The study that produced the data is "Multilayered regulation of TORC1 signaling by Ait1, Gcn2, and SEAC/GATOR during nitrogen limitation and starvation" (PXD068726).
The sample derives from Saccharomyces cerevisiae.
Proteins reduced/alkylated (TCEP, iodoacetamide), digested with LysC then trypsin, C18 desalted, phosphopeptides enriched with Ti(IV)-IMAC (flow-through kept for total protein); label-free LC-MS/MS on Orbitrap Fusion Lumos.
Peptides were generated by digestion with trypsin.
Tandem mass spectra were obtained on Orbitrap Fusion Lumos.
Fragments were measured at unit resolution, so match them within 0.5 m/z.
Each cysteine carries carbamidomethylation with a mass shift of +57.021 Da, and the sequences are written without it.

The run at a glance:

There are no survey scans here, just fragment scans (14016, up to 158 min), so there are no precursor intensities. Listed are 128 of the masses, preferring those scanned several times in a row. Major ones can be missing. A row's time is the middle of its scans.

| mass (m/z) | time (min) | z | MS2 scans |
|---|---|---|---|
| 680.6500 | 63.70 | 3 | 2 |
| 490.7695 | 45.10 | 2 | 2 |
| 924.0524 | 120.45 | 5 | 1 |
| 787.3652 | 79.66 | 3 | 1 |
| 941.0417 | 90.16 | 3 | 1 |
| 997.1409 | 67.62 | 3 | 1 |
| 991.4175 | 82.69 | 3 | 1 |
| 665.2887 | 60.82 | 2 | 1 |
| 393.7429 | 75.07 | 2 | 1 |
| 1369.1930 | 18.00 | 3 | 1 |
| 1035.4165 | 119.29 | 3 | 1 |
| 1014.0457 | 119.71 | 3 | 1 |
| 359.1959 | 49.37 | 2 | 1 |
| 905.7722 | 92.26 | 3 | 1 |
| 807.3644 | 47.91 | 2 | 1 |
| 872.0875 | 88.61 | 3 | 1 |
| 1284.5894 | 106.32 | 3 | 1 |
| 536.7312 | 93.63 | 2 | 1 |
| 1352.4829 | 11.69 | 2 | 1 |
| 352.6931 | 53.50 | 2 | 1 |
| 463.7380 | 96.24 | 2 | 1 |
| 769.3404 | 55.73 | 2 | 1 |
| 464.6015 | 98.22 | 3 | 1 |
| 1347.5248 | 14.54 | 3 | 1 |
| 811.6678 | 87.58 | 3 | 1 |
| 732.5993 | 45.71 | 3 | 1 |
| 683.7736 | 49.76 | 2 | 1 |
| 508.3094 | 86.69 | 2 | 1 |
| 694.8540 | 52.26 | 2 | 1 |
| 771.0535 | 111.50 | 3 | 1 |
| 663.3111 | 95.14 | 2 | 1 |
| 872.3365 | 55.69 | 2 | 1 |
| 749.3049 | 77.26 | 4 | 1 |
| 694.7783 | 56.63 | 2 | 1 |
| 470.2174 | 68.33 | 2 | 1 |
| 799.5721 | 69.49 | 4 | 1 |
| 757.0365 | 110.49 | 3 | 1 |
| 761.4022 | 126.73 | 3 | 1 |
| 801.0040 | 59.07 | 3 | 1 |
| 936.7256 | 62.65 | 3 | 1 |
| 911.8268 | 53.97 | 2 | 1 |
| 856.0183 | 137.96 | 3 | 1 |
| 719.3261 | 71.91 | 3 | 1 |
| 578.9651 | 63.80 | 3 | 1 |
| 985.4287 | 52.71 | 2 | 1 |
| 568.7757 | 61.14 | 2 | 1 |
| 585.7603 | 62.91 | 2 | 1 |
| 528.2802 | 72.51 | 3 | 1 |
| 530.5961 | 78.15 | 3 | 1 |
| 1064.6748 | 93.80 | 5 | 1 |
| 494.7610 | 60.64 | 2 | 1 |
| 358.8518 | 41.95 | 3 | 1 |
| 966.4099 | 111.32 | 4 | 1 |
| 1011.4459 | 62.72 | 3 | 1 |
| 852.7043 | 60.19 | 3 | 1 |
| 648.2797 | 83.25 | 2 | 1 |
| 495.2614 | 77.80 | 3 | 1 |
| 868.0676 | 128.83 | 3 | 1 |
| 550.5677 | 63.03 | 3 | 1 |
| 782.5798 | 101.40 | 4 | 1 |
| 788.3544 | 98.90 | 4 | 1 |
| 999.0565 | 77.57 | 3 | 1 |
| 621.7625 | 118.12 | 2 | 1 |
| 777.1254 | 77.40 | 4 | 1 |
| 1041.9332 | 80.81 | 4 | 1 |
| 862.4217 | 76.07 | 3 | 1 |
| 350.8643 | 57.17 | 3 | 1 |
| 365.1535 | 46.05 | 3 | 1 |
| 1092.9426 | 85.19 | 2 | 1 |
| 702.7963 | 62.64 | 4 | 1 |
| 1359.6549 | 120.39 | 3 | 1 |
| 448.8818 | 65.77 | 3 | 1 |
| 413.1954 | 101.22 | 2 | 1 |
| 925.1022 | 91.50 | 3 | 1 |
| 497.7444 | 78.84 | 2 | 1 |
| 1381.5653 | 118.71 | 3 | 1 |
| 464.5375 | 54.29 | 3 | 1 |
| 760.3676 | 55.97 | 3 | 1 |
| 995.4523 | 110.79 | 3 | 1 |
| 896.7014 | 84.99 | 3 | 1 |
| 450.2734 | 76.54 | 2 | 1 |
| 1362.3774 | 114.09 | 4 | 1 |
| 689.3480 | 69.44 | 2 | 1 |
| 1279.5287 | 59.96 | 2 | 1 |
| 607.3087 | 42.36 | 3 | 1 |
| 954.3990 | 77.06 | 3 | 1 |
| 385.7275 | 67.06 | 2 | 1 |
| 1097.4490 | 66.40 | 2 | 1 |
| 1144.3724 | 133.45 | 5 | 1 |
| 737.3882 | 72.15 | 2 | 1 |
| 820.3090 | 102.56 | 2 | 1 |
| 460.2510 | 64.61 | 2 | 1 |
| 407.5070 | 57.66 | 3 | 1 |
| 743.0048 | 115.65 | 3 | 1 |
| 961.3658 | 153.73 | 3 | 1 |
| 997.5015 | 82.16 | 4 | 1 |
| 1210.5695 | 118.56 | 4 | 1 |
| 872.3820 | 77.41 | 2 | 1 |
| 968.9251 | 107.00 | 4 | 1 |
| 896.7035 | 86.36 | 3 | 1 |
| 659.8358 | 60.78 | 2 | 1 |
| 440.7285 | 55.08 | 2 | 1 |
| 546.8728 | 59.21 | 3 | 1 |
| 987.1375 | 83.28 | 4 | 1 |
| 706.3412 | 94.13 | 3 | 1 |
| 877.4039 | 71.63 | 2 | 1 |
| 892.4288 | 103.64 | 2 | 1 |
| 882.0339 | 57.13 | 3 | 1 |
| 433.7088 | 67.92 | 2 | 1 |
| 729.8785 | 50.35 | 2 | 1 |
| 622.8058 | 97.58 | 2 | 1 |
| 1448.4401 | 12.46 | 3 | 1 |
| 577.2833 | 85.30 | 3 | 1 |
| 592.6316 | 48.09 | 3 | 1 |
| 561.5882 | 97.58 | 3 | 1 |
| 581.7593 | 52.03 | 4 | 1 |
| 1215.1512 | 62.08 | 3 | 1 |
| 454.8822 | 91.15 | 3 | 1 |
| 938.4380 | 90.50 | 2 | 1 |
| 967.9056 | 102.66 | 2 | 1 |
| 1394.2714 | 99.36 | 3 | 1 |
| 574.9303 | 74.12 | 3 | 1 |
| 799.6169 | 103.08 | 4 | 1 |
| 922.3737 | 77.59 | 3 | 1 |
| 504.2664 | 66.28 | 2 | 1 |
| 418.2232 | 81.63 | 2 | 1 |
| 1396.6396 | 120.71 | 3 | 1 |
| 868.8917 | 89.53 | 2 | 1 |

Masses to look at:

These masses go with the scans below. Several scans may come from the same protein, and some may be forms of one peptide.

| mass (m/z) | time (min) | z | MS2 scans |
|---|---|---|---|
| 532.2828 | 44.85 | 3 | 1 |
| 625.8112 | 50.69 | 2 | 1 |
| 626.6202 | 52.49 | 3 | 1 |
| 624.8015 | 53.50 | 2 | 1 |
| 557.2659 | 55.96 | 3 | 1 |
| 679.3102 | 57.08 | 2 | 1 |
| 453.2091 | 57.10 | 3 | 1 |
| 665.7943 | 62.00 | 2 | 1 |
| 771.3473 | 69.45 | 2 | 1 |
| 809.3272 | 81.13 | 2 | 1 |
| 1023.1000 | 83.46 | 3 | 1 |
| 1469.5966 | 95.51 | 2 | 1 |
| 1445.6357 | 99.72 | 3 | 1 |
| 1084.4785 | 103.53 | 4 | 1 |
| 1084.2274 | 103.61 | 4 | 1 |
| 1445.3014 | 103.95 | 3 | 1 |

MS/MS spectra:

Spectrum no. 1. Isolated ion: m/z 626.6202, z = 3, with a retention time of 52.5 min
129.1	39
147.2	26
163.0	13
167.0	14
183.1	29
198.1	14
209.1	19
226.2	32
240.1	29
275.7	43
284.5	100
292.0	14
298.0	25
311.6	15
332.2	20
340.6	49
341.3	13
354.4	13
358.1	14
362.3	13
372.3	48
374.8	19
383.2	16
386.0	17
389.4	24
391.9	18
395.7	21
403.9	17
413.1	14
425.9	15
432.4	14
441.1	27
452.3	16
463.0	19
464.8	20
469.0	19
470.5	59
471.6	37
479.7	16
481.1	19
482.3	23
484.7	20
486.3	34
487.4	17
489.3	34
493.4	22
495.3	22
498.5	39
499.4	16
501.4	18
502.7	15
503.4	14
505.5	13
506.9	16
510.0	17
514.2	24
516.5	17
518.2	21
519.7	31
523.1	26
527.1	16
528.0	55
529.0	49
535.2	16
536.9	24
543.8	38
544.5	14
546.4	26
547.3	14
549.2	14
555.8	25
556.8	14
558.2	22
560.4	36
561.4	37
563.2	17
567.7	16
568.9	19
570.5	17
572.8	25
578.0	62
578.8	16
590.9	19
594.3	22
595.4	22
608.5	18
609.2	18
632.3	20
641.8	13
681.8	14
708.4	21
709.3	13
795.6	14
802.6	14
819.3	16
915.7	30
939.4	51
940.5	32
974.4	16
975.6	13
Shortlist: unknown

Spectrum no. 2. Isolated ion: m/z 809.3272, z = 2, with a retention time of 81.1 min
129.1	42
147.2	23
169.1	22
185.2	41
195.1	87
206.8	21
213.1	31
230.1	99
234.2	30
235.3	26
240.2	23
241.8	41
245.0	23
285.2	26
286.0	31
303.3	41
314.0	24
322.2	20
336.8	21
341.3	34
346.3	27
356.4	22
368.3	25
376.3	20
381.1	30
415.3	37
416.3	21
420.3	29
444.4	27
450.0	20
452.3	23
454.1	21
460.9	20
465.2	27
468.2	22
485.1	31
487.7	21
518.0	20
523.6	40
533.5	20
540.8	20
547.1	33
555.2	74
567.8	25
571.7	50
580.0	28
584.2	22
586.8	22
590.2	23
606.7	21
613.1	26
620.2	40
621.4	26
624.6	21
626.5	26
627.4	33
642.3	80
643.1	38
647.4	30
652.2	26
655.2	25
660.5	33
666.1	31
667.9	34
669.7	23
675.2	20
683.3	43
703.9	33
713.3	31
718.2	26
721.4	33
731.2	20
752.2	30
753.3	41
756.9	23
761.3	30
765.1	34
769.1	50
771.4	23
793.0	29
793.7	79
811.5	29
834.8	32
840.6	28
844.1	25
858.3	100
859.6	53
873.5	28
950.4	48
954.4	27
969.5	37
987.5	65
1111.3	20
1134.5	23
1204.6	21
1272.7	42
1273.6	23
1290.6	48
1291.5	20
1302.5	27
Shortlist:
1. TQS(+79.97)SFESESSSFSK, medium, 75%
2. TQSS(+79.97)FESESSSFSK, very low, 25%
These differ only in where the modification sits.
Protein: Protein DSF2 (DSF2, P38213)
Peak annotations (first sequence): y1-H2O at 129.1 | y1 at 147.2 | b2 at 230.1 | y2 at 234.2 | y3 at 381.1 | y4 at 468.2 | y5 at 555.2 | y10 2+ at 567.8 | b5-H2O at 613.1 | y6 at 642.3 | y7 at 771.4 | y8 at 858.3 | y9 at 987.5 | y10 at 1134.5 | y12-H3PO4 at 1290.6 | y12-H3PO4 iso1 at 1291.5

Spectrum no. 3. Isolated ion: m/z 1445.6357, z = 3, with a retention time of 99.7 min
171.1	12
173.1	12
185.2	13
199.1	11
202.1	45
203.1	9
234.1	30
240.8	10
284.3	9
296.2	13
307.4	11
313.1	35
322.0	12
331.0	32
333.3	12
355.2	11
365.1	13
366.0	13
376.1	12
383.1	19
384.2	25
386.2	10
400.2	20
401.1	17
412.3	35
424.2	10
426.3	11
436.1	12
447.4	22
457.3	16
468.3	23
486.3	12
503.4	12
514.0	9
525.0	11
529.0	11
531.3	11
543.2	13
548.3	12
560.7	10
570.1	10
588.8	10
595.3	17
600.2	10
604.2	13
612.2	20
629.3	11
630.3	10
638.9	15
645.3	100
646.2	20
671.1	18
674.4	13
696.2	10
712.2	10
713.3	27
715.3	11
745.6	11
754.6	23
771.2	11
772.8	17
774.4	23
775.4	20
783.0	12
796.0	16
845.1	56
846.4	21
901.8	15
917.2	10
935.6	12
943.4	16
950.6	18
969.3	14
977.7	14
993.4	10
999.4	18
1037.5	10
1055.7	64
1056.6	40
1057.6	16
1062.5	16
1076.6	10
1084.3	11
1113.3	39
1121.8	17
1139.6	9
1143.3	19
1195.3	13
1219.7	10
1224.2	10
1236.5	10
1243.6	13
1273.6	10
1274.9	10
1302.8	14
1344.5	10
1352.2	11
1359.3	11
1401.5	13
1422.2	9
Shortlist:
1. SNESLDDNEEEDGVTGTTTEDVTGTSREET(+79.97)PLAEPTNVSK via the M+1 peak, medium, 70%
2. SNESLDDNEEEDGVTGTTTEDVTGTS(+79.97)REETPLAEPTNVSK via the M+1 peak, very low, 10%
3. SNESLDDNEEEDGVTGTTTEDVT(+79.97)GTSREETPLAEPTNVSK via the M+1 peak, very low, 5%
These differ only in where the modification sits.
Protein: Cruciform DNA-recognizing protein 1 (CRP1, P38845)
Peak annotations (first sequence): b2 at 202.1 | y2 at 234.1 | b3-H2O at 313.1 | b3 at 331.0 | y3 at 333.3 | b5 or y5-NH3 at 531.3 | y5 at 548.3 | y6 at 645.3 | y7 at 774.4 | y8 at 845.1 | y10 at 1055.7 | y10 iso1 at 1056.6 | b20 2+ at 1062.5 | y11 at 1236.5

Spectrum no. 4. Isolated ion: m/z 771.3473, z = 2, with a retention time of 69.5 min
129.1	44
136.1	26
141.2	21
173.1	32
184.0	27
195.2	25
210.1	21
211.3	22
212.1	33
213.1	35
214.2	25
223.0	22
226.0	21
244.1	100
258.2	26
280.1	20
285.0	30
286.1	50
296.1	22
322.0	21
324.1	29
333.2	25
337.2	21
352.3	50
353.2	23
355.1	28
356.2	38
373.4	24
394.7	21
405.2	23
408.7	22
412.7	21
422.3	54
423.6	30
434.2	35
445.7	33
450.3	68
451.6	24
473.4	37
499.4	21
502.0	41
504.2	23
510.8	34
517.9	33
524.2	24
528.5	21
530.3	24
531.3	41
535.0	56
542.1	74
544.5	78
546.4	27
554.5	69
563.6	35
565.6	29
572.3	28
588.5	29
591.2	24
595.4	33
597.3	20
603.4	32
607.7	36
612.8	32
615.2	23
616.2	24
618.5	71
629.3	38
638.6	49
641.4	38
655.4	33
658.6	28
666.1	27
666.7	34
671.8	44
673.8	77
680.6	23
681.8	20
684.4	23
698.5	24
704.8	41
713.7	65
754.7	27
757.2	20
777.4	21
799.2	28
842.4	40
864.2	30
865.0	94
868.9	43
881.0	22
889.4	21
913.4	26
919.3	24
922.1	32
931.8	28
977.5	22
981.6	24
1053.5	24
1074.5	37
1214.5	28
Shortlist:
1. QTAS(+79.97)PLSSSTEEPK, high, 98%
Protein: Cruciform DNA-recognizing protein 1 (CRP1, P38845)
Peak annotations: y1-H2O at 129.1 | b2-H2O at 212.1 | b2-NH3 at 213.1 | y2 at 244.1 | y3 at 373.4 | y4 at 502.0 | y5 at 603.4 | y7 at 777.4 | y8 at 864.2 | y9 at 977.5 | y10 at 1074.5 | y12-H3PO4 at 1214.5

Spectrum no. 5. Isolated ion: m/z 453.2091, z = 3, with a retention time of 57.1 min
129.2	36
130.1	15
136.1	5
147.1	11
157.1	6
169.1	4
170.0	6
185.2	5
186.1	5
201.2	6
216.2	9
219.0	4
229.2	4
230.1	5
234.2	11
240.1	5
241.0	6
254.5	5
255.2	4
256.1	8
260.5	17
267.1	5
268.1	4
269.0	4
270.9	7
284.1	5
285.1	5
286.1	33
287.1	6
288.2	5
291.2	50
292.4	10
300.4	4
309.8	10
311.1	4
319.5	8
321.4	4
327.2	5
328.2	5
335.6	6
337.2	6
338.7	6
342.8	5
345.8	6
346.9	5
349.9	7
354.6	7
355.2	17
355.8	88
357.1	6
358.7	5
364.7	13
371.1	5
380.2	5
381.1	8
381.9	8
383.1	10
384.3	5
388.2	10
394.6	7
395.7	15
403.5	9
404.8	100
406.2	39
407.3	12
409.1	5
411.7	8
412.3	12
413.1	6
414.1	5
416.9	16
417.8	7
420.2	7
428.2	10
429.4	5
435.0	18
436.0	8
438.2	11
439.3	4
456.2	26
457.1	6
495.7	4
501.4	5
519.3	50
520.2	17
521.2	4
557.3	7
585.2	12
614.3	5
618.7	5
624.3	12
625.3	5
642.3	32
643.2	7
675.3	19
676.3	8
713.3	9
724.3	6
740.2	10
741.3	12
Shortlist:
1. RES(+79.97)TEGVLDGSK, medium, 65%
2. REST(+79.97)EGVLDGSK, very low, 35%
These differ only in where the modification sits.
Protein: Cruciform DNA-recognizing protein 1 (CRP1, P38845)
Peak annotations (first sequence): a1 or y1-H2O at 129.2 | y1 at 147.1 | y2-H2O at 216.2 | y2 at 234.2 | b2 at 286.1 | y3 at 291.2 | y6 2+ at 309.8 | b3-H3PO4 at 355.2 | y4-H2O at 388.2 | y4 at 406.2 | y4 iso1 at 407.3 | b4-H3PO4 at 456.2 | b4-H3PO4 iso1 at 457.1 | y5 at 519.3 | y5 iso1 at 520.2 | b11-H3PO4 2+ at 557.3 | b5-H3PO4 at 585.2 | b6-H3PO4 at 642.3 | b6-H3PO4 iso1 at 643.2 | y7 at 675.3 | y7 iso1 at 676.3 | b6 at 740.2

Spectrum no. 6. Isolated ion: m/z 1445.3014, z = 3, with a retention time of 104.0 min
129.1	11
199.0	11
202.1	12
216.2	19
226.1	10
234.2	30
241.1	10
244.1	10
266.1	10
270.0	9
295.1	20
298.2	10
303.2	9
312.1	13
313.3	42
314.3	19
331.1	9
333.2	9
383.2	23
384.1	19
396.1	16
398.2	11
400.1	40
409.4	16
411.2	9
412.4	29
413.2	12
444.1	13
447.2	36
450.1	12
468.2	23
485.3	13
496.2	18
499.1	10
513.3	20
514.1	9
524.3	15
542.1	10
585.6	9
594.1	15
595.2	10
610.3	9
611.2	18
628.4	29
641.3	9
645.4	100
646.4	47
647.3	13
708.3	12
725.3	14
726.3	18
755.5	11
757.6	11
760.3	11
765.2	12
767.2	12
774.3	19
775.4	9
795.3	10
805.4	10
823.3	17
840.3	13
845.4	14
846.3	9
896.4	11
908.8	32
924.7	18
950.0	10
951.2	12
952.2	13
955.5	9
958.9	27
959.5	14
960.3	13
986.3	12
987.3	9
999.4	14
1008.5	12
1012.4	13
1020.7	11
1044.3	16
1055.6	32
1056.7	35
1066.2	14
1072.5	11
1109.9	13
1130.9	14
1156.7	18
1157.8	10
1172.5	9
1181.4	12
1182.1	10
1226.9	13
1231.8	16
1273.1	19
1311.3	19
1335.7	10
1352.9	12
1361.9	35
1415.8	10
Shortlist:
1. SNES(+79.97)LDDNEEEDGVTGTTTEDVTGTSREETPLAEPTNVSK, very low, 30%
2. S(+79.97)NESLDDNEEEDGVTGTTTEDVTGTSREETPLAEPTNVSK, very low, 25%
3. SNESLDDNEEEDGVTGT(+79.97)TTEDVTGTSREETPLAEPTNVSK, very low, 15%
4. SNESLDDNEEEDGVT(+79.97)GTTTEDVTGTSREETPLAEPTNVSK, very low, 10%
These differ only in where the modification sits.
Protein: Cruciform DNA-recognizing protein 1 (CRP1, P38845), if the peptide is right
Peak annotations (first sequence): y1-H2O at 129.1 | b2 at 202.1 | y2-H2O at 216.2 | y2 at 234.2 | b3 at 331.1 | y3 at 333.2 | b4-H3PO4 at 400.1 | y4 at 447.2 | b5-H3PO4 at 513.3 | b5-H3PO4 iso1 at 514.1 | b5 at 611.2 | y6 at 645.4 | y6 iso1 at 646.4 | b6 at 726.3 | y7 at 774.3 | y7 iso1 at 775.4 | b7-H2O at 823.3 | y8 at 845.4 | y8 iso1 at 846.3 | y17 2+ at 908.8 | b9-H3PO4 at 986.3 | b9-H3PO4 iso1 at 987.3 | y19 2+ at 1008.5 | y10 at 1055.6 | y20 2+ at 1066.2 | y11 at 1156.7 | y11 iso1 at 1157.8 | y23 2+ at 1231.8

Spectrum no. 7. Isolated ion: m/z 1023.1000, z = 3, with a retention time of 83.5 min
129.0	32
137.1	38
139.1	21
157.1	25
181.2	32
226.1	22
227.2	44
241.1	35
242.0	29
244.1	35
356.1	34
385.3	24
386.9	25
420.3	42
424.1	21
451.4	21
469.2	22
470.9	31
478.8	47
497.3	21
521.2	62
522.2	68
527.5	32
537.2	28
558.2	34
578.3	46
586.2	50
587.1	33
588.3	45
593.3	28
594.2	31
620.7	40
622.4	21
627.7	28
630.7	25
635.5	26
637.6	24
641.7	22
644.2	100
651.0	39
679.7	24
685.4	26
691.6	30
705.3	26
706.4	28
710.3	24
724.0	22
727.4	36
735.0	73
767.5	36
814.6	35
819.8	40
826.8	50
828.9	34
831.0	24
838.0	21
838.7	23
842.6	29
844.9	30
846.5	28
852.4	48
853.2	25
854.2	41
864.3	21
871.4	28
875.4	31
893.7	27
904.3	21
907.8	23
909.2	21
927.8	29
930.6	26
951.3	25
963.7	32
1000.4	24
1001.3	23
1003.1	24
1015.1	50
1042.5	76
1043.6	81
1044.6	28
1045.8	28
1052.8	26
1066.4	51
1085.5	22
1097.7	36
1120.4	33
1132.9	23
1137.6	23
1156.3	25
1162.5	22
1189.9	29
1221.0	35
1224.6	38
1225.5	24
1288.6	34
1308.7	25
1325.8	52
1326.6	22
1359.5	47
Shortlist:
1. KS(+79.97)NESLDDNEEEDGVTGTTTEDVTGTSR via the M+1 peak, medium, 65%
2. KSNES(+79.97)LDDNEEEDGVTGTTTEDVTGTSR via the M+1 peak, very low, 35%
These differ only in where the modification sits.
Protein: Cruciform DNA-recognizing protein 1 (CRP1, P38845)
Peak annotations (first sequence): y1-H2O or b3-H3PO4 2+ at 157.1 | y4 at 420.3 | y5 at 521.2 | b11-H3PO4 2+ at 622.4 | b7 at 854.2 | y8 at 864.3 | b15 2+ or b8-H3PO4 at 871.4 | y18 2+ at 927.8 | b8-H2O at 951.3 | y10 at 1066.4 | y23 2+ at 1221.0 | y12 at 1224.6 | y12 iso1 at 1225.5 | y13 at 1325.8 | y13 iso1 at 1326.6

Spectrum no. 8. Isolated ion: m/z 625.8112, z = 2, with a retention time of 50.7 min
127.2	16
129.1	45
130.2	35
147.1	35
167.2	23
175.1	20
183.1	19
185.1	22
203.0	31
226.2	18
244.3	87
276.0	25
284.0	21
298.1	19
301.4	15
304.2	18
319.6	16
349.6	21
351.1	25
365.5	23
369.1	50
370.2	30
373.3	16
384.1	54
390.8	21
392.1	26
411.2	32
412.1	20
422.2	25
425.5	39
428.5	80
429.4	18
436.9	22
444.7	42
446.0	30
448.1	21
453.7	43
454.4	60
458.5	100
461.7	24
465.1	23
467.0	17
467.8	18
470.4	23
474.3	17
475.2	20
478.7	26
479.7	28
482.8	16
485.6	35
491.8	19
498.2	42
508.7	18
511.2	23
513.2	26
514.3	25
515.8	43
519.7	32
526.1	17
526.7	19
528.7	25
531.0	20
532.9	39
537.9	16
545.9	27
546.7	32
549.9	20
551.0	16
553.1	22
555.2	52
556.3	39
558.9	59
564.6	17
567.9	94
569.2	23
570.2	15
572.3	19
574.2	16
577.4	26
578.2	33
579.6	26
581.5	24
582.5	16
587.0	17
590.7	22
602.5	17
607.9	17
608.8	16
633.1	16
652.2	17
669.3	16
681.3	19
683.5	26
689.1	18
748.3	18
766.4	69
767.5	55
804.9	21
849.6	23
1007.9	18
Shortlist:
1. SDTT(+79.97)PIKPSPK, high, 98%
Protein: Protein DSF2 (DSF2, P38213)
Peak annotations: y1-H2O at 129.1 | y1 at 147.1 | a2 at 175.1 | b2-H2O at 185.1 | b2 at 203.0 | y2-H2O at 226.2 | y2 at 244.3 | b3 at 304.2 | y7 2+ at 384.1 | y8-H3PO4 2+ at 425.5 | y4 at 428.5 | y4 iso1 at 429.4 | b4-H2O at 467.0 | y6 at 669.3 | y7 at 766.4 | y8-H3PO4 at 849.6

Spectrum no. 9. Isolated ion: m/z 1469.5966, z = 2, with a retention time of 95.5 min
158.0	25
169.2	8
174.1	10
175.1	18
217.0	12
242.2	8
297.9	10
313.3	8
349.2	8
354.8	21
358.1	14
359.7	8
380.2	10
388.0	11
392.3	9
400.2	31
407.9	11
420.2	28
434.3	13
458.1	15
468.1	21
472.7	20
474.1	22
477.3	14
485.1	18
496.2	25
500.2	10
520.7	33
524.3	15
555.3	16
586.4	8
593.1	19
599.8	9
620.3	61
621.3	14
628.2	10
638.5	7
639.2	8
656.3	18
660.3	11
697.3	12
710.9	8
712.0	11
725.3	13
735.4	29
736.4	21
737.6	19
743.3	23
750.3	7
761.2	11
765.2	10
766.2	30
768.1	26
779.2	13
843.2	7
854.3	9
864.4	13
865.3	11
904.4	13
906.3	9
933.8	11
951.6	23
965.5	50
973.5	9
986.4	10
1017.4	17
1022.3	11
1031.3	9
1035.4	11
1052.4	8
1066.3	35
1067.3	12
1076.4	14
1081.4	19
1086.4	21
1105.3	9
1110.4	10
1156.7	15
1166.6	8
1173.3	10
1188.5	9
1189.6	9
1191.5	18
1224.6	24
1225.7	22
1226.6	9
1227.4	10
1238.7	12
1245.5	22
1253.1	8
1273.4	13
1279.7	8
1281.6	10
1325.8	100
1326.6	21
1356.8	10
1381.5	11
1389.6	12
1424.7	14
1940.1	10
Shortlist:
1. S(+79.97)NESLDDNEEEDGVTGTTTEDVTGTSR, medium, 65%
2. SNES(+79.97)LDDNEEEDGVTGTTTEDVTGTSR, very low, 35%
These differ only in where the modification sits.
Protein: Cruciform DNA-recognizing protein 1 (CRP1, P38845)
Peak annotations (first sequence): y1 at 175.1 | b3-H3PO4 at 313.3 | b4-H3PO4 at 400.2 | y4 at 420.2 | y6 at 620.3 | y6 iso1 at 621.3 | y7 at 735.4 | b7-H3PO4 at 743.3 | y8 at 864.4 | y9 at 965.5 | b9-H3PO4 at 986.4 | b9-H2O at 1066.3 | y12 at 1224.6 | y12 iso1 at 1225.7 | y13 at 1325.8 | y13 iso1 at 1326.6 | y14 at 1424.7

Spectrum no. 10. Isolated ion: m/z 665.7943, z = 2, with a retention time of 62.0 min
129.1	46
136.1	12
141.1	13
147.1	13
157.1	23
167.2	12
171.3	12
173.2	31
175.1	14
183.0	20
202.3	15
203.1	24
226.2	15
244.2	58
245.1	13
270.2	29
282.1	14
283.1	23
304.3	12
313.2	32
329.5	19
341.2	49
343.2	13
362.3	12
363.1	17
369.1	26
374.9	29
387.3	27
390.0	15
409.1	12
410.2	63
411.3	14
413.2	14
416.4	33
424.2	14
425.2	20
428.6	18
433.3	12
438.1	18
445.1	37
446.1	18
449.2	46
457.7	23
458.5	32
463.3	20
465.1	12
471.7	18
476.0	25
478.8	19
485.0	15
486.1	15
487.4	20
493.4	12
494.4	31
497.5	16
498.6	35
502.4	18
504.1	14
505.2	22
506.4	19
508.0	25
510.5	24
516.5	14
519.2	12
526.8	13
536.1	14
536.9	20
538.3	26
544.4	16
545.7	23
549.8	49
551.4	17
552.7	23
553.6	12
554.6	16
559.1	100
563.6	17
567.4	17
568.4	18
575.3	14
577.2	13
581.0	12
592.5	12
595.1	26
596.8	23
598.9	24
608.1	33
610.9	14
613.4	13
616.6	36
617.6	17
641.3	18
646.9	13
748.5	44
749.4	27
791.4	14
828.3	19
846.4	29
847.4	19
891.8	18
Relative to scan 8, this peptide measures about 79.97 Da heavier. Recurring here: scan 8's b2, b3, y1 and y2. Moved by the same mass: that scan's y7 to 846.4.
Shortlist:
1. SDTT(+79.97)PIKPS(+79.97)PK, fairly high, 90%
2. S(+79.97)DTTPIKPS(+79.97)PK, very low, 5%
These differ only in where the modification sits.
Protein: Protein DSF2 (DSF2, P38213)
Peak annotations (first sequence): y1-H2O at 129.1 | y1 at 147.1 | a2 at 175.1 | b2 at 203.1 | y2-H2O at 226.2 | y2 at 244.2 | b3 at 304.3 | y3-H3PO4 at 313.2 | b4-H3PO4 at 387.3 | y4-H3PO4 at 410.2 | b4 at 485.0 | y5-H3PO4 at 538.3 | prec-H3PO4 2+ at 616.6 | y7-H3PO4 at 748.5 | y7 at 846.4 | y7 iso1 at 847.4

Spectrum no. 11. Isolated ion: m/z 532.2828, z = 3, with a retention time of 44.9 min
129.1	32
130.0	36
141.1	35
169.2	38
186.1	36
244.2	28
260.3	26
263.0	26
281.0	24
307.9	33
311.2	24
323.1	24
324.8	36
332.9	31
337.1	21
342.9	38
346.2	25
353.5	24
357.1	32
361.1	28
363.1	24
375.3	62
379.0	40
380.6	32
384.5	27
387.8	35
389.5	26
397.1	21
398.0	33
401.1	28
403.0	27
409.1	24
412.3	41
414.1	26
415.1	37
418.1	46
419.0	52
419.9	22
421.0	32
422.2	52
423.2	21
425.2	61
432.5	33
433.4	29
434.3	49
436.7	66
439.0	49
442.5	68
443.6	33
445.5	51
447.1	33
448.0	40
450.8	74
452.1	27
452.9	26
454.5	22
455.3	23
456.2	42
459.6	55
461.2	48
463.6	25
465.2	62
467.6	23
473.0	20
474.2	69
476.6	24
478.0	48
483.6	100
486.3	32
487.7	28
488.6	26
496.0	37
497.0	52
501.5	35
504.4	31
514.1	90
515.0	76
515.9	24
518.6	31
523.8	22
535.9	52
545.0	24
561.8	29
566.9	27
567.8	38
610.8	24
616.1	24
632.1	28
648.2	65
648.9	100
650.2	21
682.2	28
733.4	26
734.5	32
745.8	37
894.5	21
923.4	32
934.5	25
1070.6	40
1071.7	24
Shortlist:
1. ANNPQHSITKDEIK, high, 98%
Protein: NADPH dehydrogenase 2 (OYE2, Q03558)
Peak annotations: y1-H2O at 129.1 | b2 at 186.1 | y2 at 260.3 | b7 2+ at 375.3 | b4 at 397.1 | y8 2+ at 467.6 | y4 at 504.4 | y9 2+ at 535.9 | y6 at 733.4 | y9 at 1070.6 | y9 iso1 at 1071.7

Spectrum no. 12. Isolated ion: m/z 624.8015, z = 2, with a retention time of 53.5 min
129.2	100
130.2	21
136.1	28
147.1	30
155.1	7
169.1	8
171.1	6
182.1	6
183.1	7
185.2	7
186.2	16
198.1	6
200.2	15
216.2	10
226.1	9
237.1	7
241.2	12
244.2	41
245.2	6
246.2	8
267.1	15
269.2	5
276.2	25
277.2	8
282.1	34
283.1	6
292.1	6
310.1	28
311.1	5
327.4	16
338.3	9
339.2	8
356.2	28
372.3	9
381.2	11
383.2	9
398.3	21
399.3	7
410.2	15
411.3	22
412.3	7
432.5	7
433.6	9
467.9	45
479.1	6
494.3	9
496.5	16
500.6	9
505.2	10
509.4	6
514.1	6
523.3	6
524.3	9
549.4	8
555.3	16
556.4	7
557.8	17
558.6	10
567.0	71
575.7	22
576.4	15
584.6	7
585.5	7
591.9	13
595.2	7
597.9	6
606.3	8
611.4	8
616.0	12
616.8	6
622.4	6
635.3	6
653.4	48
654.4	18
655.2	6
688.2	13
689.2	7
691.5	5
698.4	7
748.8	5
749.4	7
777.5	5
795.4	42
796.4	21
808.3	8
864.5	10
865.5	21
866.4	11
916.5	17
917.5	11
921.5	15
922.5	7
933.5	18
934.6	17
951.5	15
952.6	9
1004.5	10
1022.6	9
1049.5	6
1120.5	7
Shortlist:
1. KASS(+79.97)PSSLTYK, medium, 80%
2. KAS(+79.97)SPSSLTYK, very low, 15%
These differ only in where the modification sits.
Protein: Histone H1 (HHO1, P53551)
Peak annotations (first sequence): y1-H2O at 129.2 | imm. Y at 136.1 | y1 at 147.1 | b2-H2O at 182.1 | b2-NH3 at 183.1 | b2 at 200.2 | b3-H2O at 269.2 | y2-H2O at 292.1 | y2 at 310.1 | b4-H3PO4 at 356.2 | y7 2+ at 398.3 | y3 at 411.3 | y3 iso1 at 412.3 | a5 at 523.3 | y4 at 524.3 | y5 at 611.4 | prec-H2O 2+ at 616.0 | y6 at 698.4 | y7-H2O at 777.5 | y7 at 795.4 | y7 iso1 at 796.4 | y8-H3PO4 at 864.5 | b9-H2O at 921.5 | y9-H3PO4 at 951.5 | y9-H3PO4 iso1 at 952.6 | b10-H3PO4 at 1004.5 | y10-H3PO4 at 1022.6 | y9 at 1049.5 | y10 at 1120.5

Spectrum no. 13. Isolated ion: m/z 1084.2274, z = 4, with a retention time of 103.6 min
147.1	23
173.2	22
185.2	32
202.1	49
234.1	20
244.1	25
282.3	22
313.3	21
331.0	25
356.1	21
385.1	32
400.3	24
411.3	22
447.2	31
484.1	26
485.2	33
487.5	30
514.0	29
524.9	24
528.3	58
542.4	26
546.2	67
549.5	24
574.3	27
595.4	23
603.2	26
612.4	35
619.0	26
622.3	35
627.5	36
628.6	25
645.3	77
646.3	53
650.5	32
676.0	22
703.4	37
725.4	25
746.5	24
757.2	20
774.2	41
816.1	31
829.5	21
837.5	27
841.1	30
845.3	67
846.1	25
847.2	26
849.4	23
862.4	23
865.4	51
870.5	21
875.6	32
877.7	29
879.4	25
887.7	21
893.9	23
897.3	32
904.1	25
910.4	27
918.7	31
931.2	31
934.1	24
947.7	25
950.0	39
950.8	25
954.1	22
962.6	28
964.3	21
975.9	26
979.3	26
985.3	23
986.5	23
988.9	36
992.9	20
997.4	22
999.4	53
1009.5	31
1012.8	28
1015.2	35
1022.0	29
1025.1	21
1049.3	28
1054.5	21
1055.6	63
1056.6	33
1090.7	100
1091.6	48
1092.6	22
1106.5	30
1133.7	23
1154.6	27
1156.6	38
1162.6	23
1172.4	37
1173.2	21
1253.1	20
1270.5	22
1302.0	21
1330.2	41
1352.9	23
Shortlist:
1. SNESLDDNEEEDGVTGTTTEDVT(+79.97)GTSREETPLAEPTNVSK, low, 40%
2. SNESLDDNEEEDGVTGTTTEDVTGT(+79.97)SREETPLAEPTNVSK, very low, 35%
3. SNESLDDNEEEDGVTGTTTEDVTGTS(+79.97)REETPLAEPTNVSK, very low, 10%
4. SNESLDDNEEEDGVTGTTTEDVTGTSREET(+79.97)PLAEPTNVSK, very low, 5%
These differ only in where the modification sits.
Protein: Cruciform DNA-recognizing protein 1 (CRP1, P38845)
Peak annotations (first sequence): y1 at 147.1 | b2 at 202.1 | y2 at 234.1 | y4 at 447.2 | y10 2+ at 528.3 | y6 at 645.3 | y15 2+ at 829.5 | y8 at 845.3 | y29 3+ at 1025.1 | y10 at 1055.6 | y10 iso1 at 1056.6 | y11 at 1156.6 | b25-H2O 2+ at 1330.2

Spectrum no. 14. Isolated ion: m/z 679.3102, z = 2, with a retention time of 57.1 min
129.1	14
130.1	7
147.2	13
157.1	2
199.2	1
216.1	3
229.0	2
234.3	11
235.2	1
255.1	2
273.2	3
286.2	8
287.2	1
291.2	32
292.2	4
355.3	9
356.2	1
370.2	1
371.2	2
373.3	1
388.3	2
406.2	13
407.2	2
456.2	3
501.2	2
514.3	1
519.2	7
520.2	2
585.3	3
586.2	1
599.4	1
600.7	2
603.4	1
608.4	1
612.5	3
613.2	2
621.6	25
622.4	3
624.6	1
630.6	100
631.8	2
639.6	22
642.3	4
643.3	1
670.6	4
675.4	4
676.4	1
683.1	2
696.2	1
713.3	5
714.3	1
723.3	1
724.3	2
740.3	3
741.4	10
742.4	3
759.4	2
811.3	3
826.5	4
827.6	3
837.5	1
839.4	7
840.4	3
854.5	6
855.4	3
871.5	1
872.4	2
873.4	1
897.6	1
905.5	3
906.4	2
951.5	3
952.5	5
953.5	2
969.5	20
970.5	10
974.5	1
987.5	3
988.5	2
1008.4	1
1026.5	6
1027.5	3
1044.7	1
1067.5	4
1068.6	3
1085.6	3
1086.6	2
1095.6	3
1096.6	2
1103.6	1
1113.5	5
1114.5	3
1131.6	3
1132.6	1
Shortlist:
1. RES(+79.97)TEGVLDGSK, low, 50%
2. REST(+79.97)EGVLDGSK, low, 45%
These differ only in where the modification sits.
Protein: Cruciform DNA-recognizing protein 1 (CRP1, P38845)
Peak annotations (first sequence): a1 or y1-H2O at 129.1 | y1 at 147.2 | y2-H2O at 216.1 | y2 at 234.3 | y3-H2O at 273.2 | b2 at 286.2 | y3 at 291.2 | b3-H3PO4 at 355.3 | b3-H3PO4 iso1 at 356.2 | y4-H2O at 388.3 | y4 at 406.2 | y4 iso1 at 407.2 | b4-H3PO4 at 456.2 | y5 at 519.2 | y5 iso1 at 520.2 | b5-H3PO4 at 585.3 | b5-H3PO4 iso1 at 586.2 | prec-H3PO4 2+ at 630.6 | b6-H3PO4 at 642.3 | b6-H3PO4 iso1 at 643.3 | y7 at 675.4 | y7 iso1 at 676.4 | b5 at 683.1 | b6 at 740.3 | b7-H3PO4 at 741.4 | b7-H3PO4 iso1 at 742.4 | a7 at 811.3 | b7 at 839.4 | b7 iso1 at 840.4 | b8-H3PO4 at 854.5 | b8-H3PO4 iso1 at 855.4 | y9 at 905.5 | y9 iso1 at 906.4 | b8 at 952.5 | b8 iso1 at 953.5 | b9-H3PO4 at 969.5 | b9-H3PO4 iso1 at 970.5 | b10-H3PO4 at 1026.5 | b10-H3PO4 iso1 at 1027.5 | b9 at 1067.5 | b9 iso1 at 1068.6 | y11-H3PO4 at 1103.6 | b11-H3PO4 at 1113.5 | b11-H3PO4 iso1 at 1114.5

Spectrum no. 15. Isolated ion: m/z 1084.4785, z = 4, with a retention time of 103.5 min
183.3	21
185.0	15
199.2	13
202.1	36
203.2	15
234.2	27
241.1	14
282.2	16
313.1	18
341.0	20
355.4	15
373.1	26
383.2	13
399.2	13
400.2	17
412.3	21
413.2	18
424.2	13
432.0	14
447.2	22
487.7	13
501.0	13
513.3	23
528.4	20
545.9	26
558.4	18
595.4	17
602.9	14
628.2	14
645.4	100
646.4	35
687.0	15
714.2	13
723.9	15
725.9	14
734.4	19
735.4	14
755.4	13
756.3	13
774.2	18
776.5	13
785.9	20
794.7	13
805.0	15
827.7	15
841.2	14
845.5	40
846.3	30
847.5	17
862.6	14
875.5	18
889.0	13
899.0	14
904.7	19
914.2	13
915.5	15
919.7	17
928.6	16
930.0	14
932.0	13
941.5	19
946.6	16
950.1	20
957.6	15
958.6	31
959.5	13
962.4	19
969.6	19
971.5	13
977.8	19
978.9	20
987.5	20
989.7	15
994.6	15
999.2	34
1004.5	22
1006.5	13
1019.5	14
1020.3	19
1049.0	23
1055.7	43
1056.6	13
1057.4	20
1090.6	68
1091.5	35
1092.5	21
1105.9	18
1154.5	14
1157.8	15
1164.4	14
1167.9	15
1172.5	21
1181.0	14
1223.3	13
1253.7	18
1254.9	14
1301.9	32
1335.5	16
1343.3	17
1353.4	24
Shortlist:
1. SNESLDDNEEEDGVTGTTTEDVTGTSREET(+79.97)PLAEPTNVSK via the M+1 peak, very low, 35%
2. SNESLDDNEEEDGVTGTTTEDVTGTS(+79.97)REETPLAEPTNVSK via the M+1 peak, very low, 30%
3. SNESLDDNEEEDGVTGTTTEDVTGT(+79.97)SREETPLAEPTNVSK via the M+1 peak, very low, 15%
4. SNESLDDNEEEDGVTGTTTEDVT(+79.97)GTSREETPLAEPTNVSK via the M+1 peak, very low, 15%
These differ only in where the modification sits.
Protein: Cruciform DNA-recognizing protein 1 (CRP1, P38845)
Peak annotations (first sequence): b2 at 202.1 | y2 at 234.2 | b4-H2O at 400.2 | y4 at 447.2 | b5-H2O at 513.3 | y6 at 645.4 | y8 at 845.5 | y9 at 958.6 | y9 iso1 at 959.5 | b9-NH3 at 987.5 | y18 2+ at 999.2 | b9 at 1004.5 | y10 at 1055.7 | y10 iso1 at 1056.6 | y25-H3PO4 2+ at 1301.9

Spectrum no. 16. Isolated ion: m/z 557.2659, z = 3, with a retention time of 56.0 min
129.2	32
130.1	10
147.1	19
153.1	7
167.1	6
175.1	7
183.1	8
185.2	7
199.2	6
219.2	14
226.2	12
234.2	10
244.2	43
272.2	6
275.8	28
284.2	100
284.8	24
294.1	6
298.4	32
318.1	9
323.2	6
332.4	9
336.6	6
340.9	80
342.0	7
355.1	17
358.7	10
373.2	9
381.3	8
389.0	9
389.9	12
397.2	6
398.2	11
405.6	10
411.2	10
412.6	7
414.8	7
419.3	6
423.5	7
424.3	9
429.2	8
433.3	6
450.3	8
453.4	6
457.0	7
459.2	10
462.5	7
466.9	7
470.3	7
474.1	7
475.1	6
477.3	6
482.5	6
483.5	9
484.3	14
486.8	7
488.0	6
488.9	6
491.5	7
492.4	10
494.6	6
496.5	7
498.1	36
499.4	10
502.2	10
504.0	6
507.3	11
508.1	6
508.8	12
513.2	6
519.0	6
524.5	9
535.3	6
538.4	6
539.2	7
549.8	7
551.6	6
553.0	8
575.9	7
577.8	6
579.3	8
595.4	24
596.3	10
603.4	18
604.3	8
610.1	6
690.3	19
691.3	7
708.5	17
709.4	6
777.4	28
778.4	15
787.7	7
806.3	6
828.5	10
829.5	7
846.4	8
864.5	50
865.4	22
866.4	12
Compared with scan 4, the neutral mass is about 128.10 Da heavier. Shared peaks include that scan's y2, y3, y4, y5, y7 and y8.
Shortlist:
1. KQTAS(+79.97)PLSSSTEEPK, fairly high, 90%
2. KQT(+79.97)ASPLSSSTEEPK, very low, 5%
These differ only in where the modification sits.
Protein: Cruciform DNA-recognizing protein 1 (CRP1, P38845)
Peak annotations (first sequence): y1-H2O or b2 2+ at 129.2 | y1 at 147.1 | y2-H2O at 226.2 | y2 at 244.2 | b6-H3PO4 2+ at 298.4 | y3 at 373.2 | b8-H3PO4 2+ at 398.2 | b4 at 429.2 | y4-H2O at 484.3 | y4 at 502.2 | b5-NH3 at 579.3 | b6-H3PO4 at 595.4 | y5 at 603.4 | y5 iso1 at 604.3 | y6 at 690.3 | y6 iso1 at 691.3 | b7-H3PO4 at 708.5 | b7-H3PO4 iso1 at 709.4 | y7 at 777.4 | y7 iso1 at 778.4 | b7 at 806.3 | y8 at 864.5 | y8 iso1 at 865.4

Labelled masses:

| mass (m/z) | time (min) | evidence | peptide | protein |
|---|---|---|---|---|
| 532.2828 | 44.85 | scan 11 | ANNPQHSITKDEIK | OYE2 |
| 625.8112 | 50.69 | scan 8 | SDTT(+79.97)PIKPSPK | DSF2 |
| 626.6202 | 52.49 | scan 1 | unknown | - |
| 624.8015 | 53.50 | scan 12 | KASS(+79.97)PSSLTYK (site uncertain) | HHO1 |
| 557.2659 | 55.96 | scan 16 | KQTAS(+79.97)PLSSSTEEPK (site uncertain) | CRP1 |
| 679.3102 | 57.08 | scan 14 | RES(+79.97)TEGVLDGSK (site uncertain) | CRP1 |
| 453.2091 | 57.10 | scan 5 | RES(+79.97)TEGVLDGSK (site uncertain) | CRP1 |
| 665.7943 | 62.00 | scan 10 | SDTT(+79.97)PIKPS(+79.97)PK (site uncertain) | DSF2 |
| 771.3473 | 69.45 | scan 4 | QTAS(+79.97)PLSSSTEEPK | CRP1 |
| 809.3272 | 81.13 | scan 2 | TQS(+79.97)SFESESSSFSK (site uncertain) | DSF2 |
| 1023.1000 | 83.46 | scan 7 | KS(+79.97)NESLDDNEEEDGVTGTTTEDVTGTSR via the M+1 peak (site uncertain) | CRP1 |
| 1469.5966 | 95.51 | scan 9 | S(+79.97)NESLDDNEEEDGVTGTTTEDVTGTSR (site uncertain) | CRP1 |
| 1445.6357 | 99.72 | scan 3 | SNESLDDNEEEDGVTGTTTEDVTGTSREET(+79.97)PLAEPTNVSK via the M+1 peak (site uncertain) | CRP1 |
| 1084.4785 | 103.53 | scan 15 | SNESLDDNEEEDGVTGTTTEDVTGTSREET(+79.97)PLAEPTNVSK via the M+1 peak (site uncertain) | CRP1 |
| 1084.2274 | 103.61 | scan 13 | SNESLDDNEEEDGVTGTTTEDVT(+79.97)GTSREETPLAEPTNVSK (site uncertain) | CRP1 |
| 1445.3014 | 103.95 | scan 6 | SNES(+79.97)LDDNEEEDGVTGTTTEDVTGTSREETPLAEPTNVSK (only a guess) | CRP1, if the peptide is right |

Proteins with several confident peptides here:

- Scans 2, 8 and 10: 2 peptides of Protein DSF2 (DSF2, P38213). These scans cover residues 304-317 and 323-333 of its 736 residues.
- Scans 3, 4, 5, 7, 9, 13, 14, 15 and 16: 6 peptides of Cruciform DNA-recognizing protein 1 (CRP1, P38845). These scans cover residues 152-192, 341-352 and 436-450 of its 465 residues. Scan 6 may belong here too.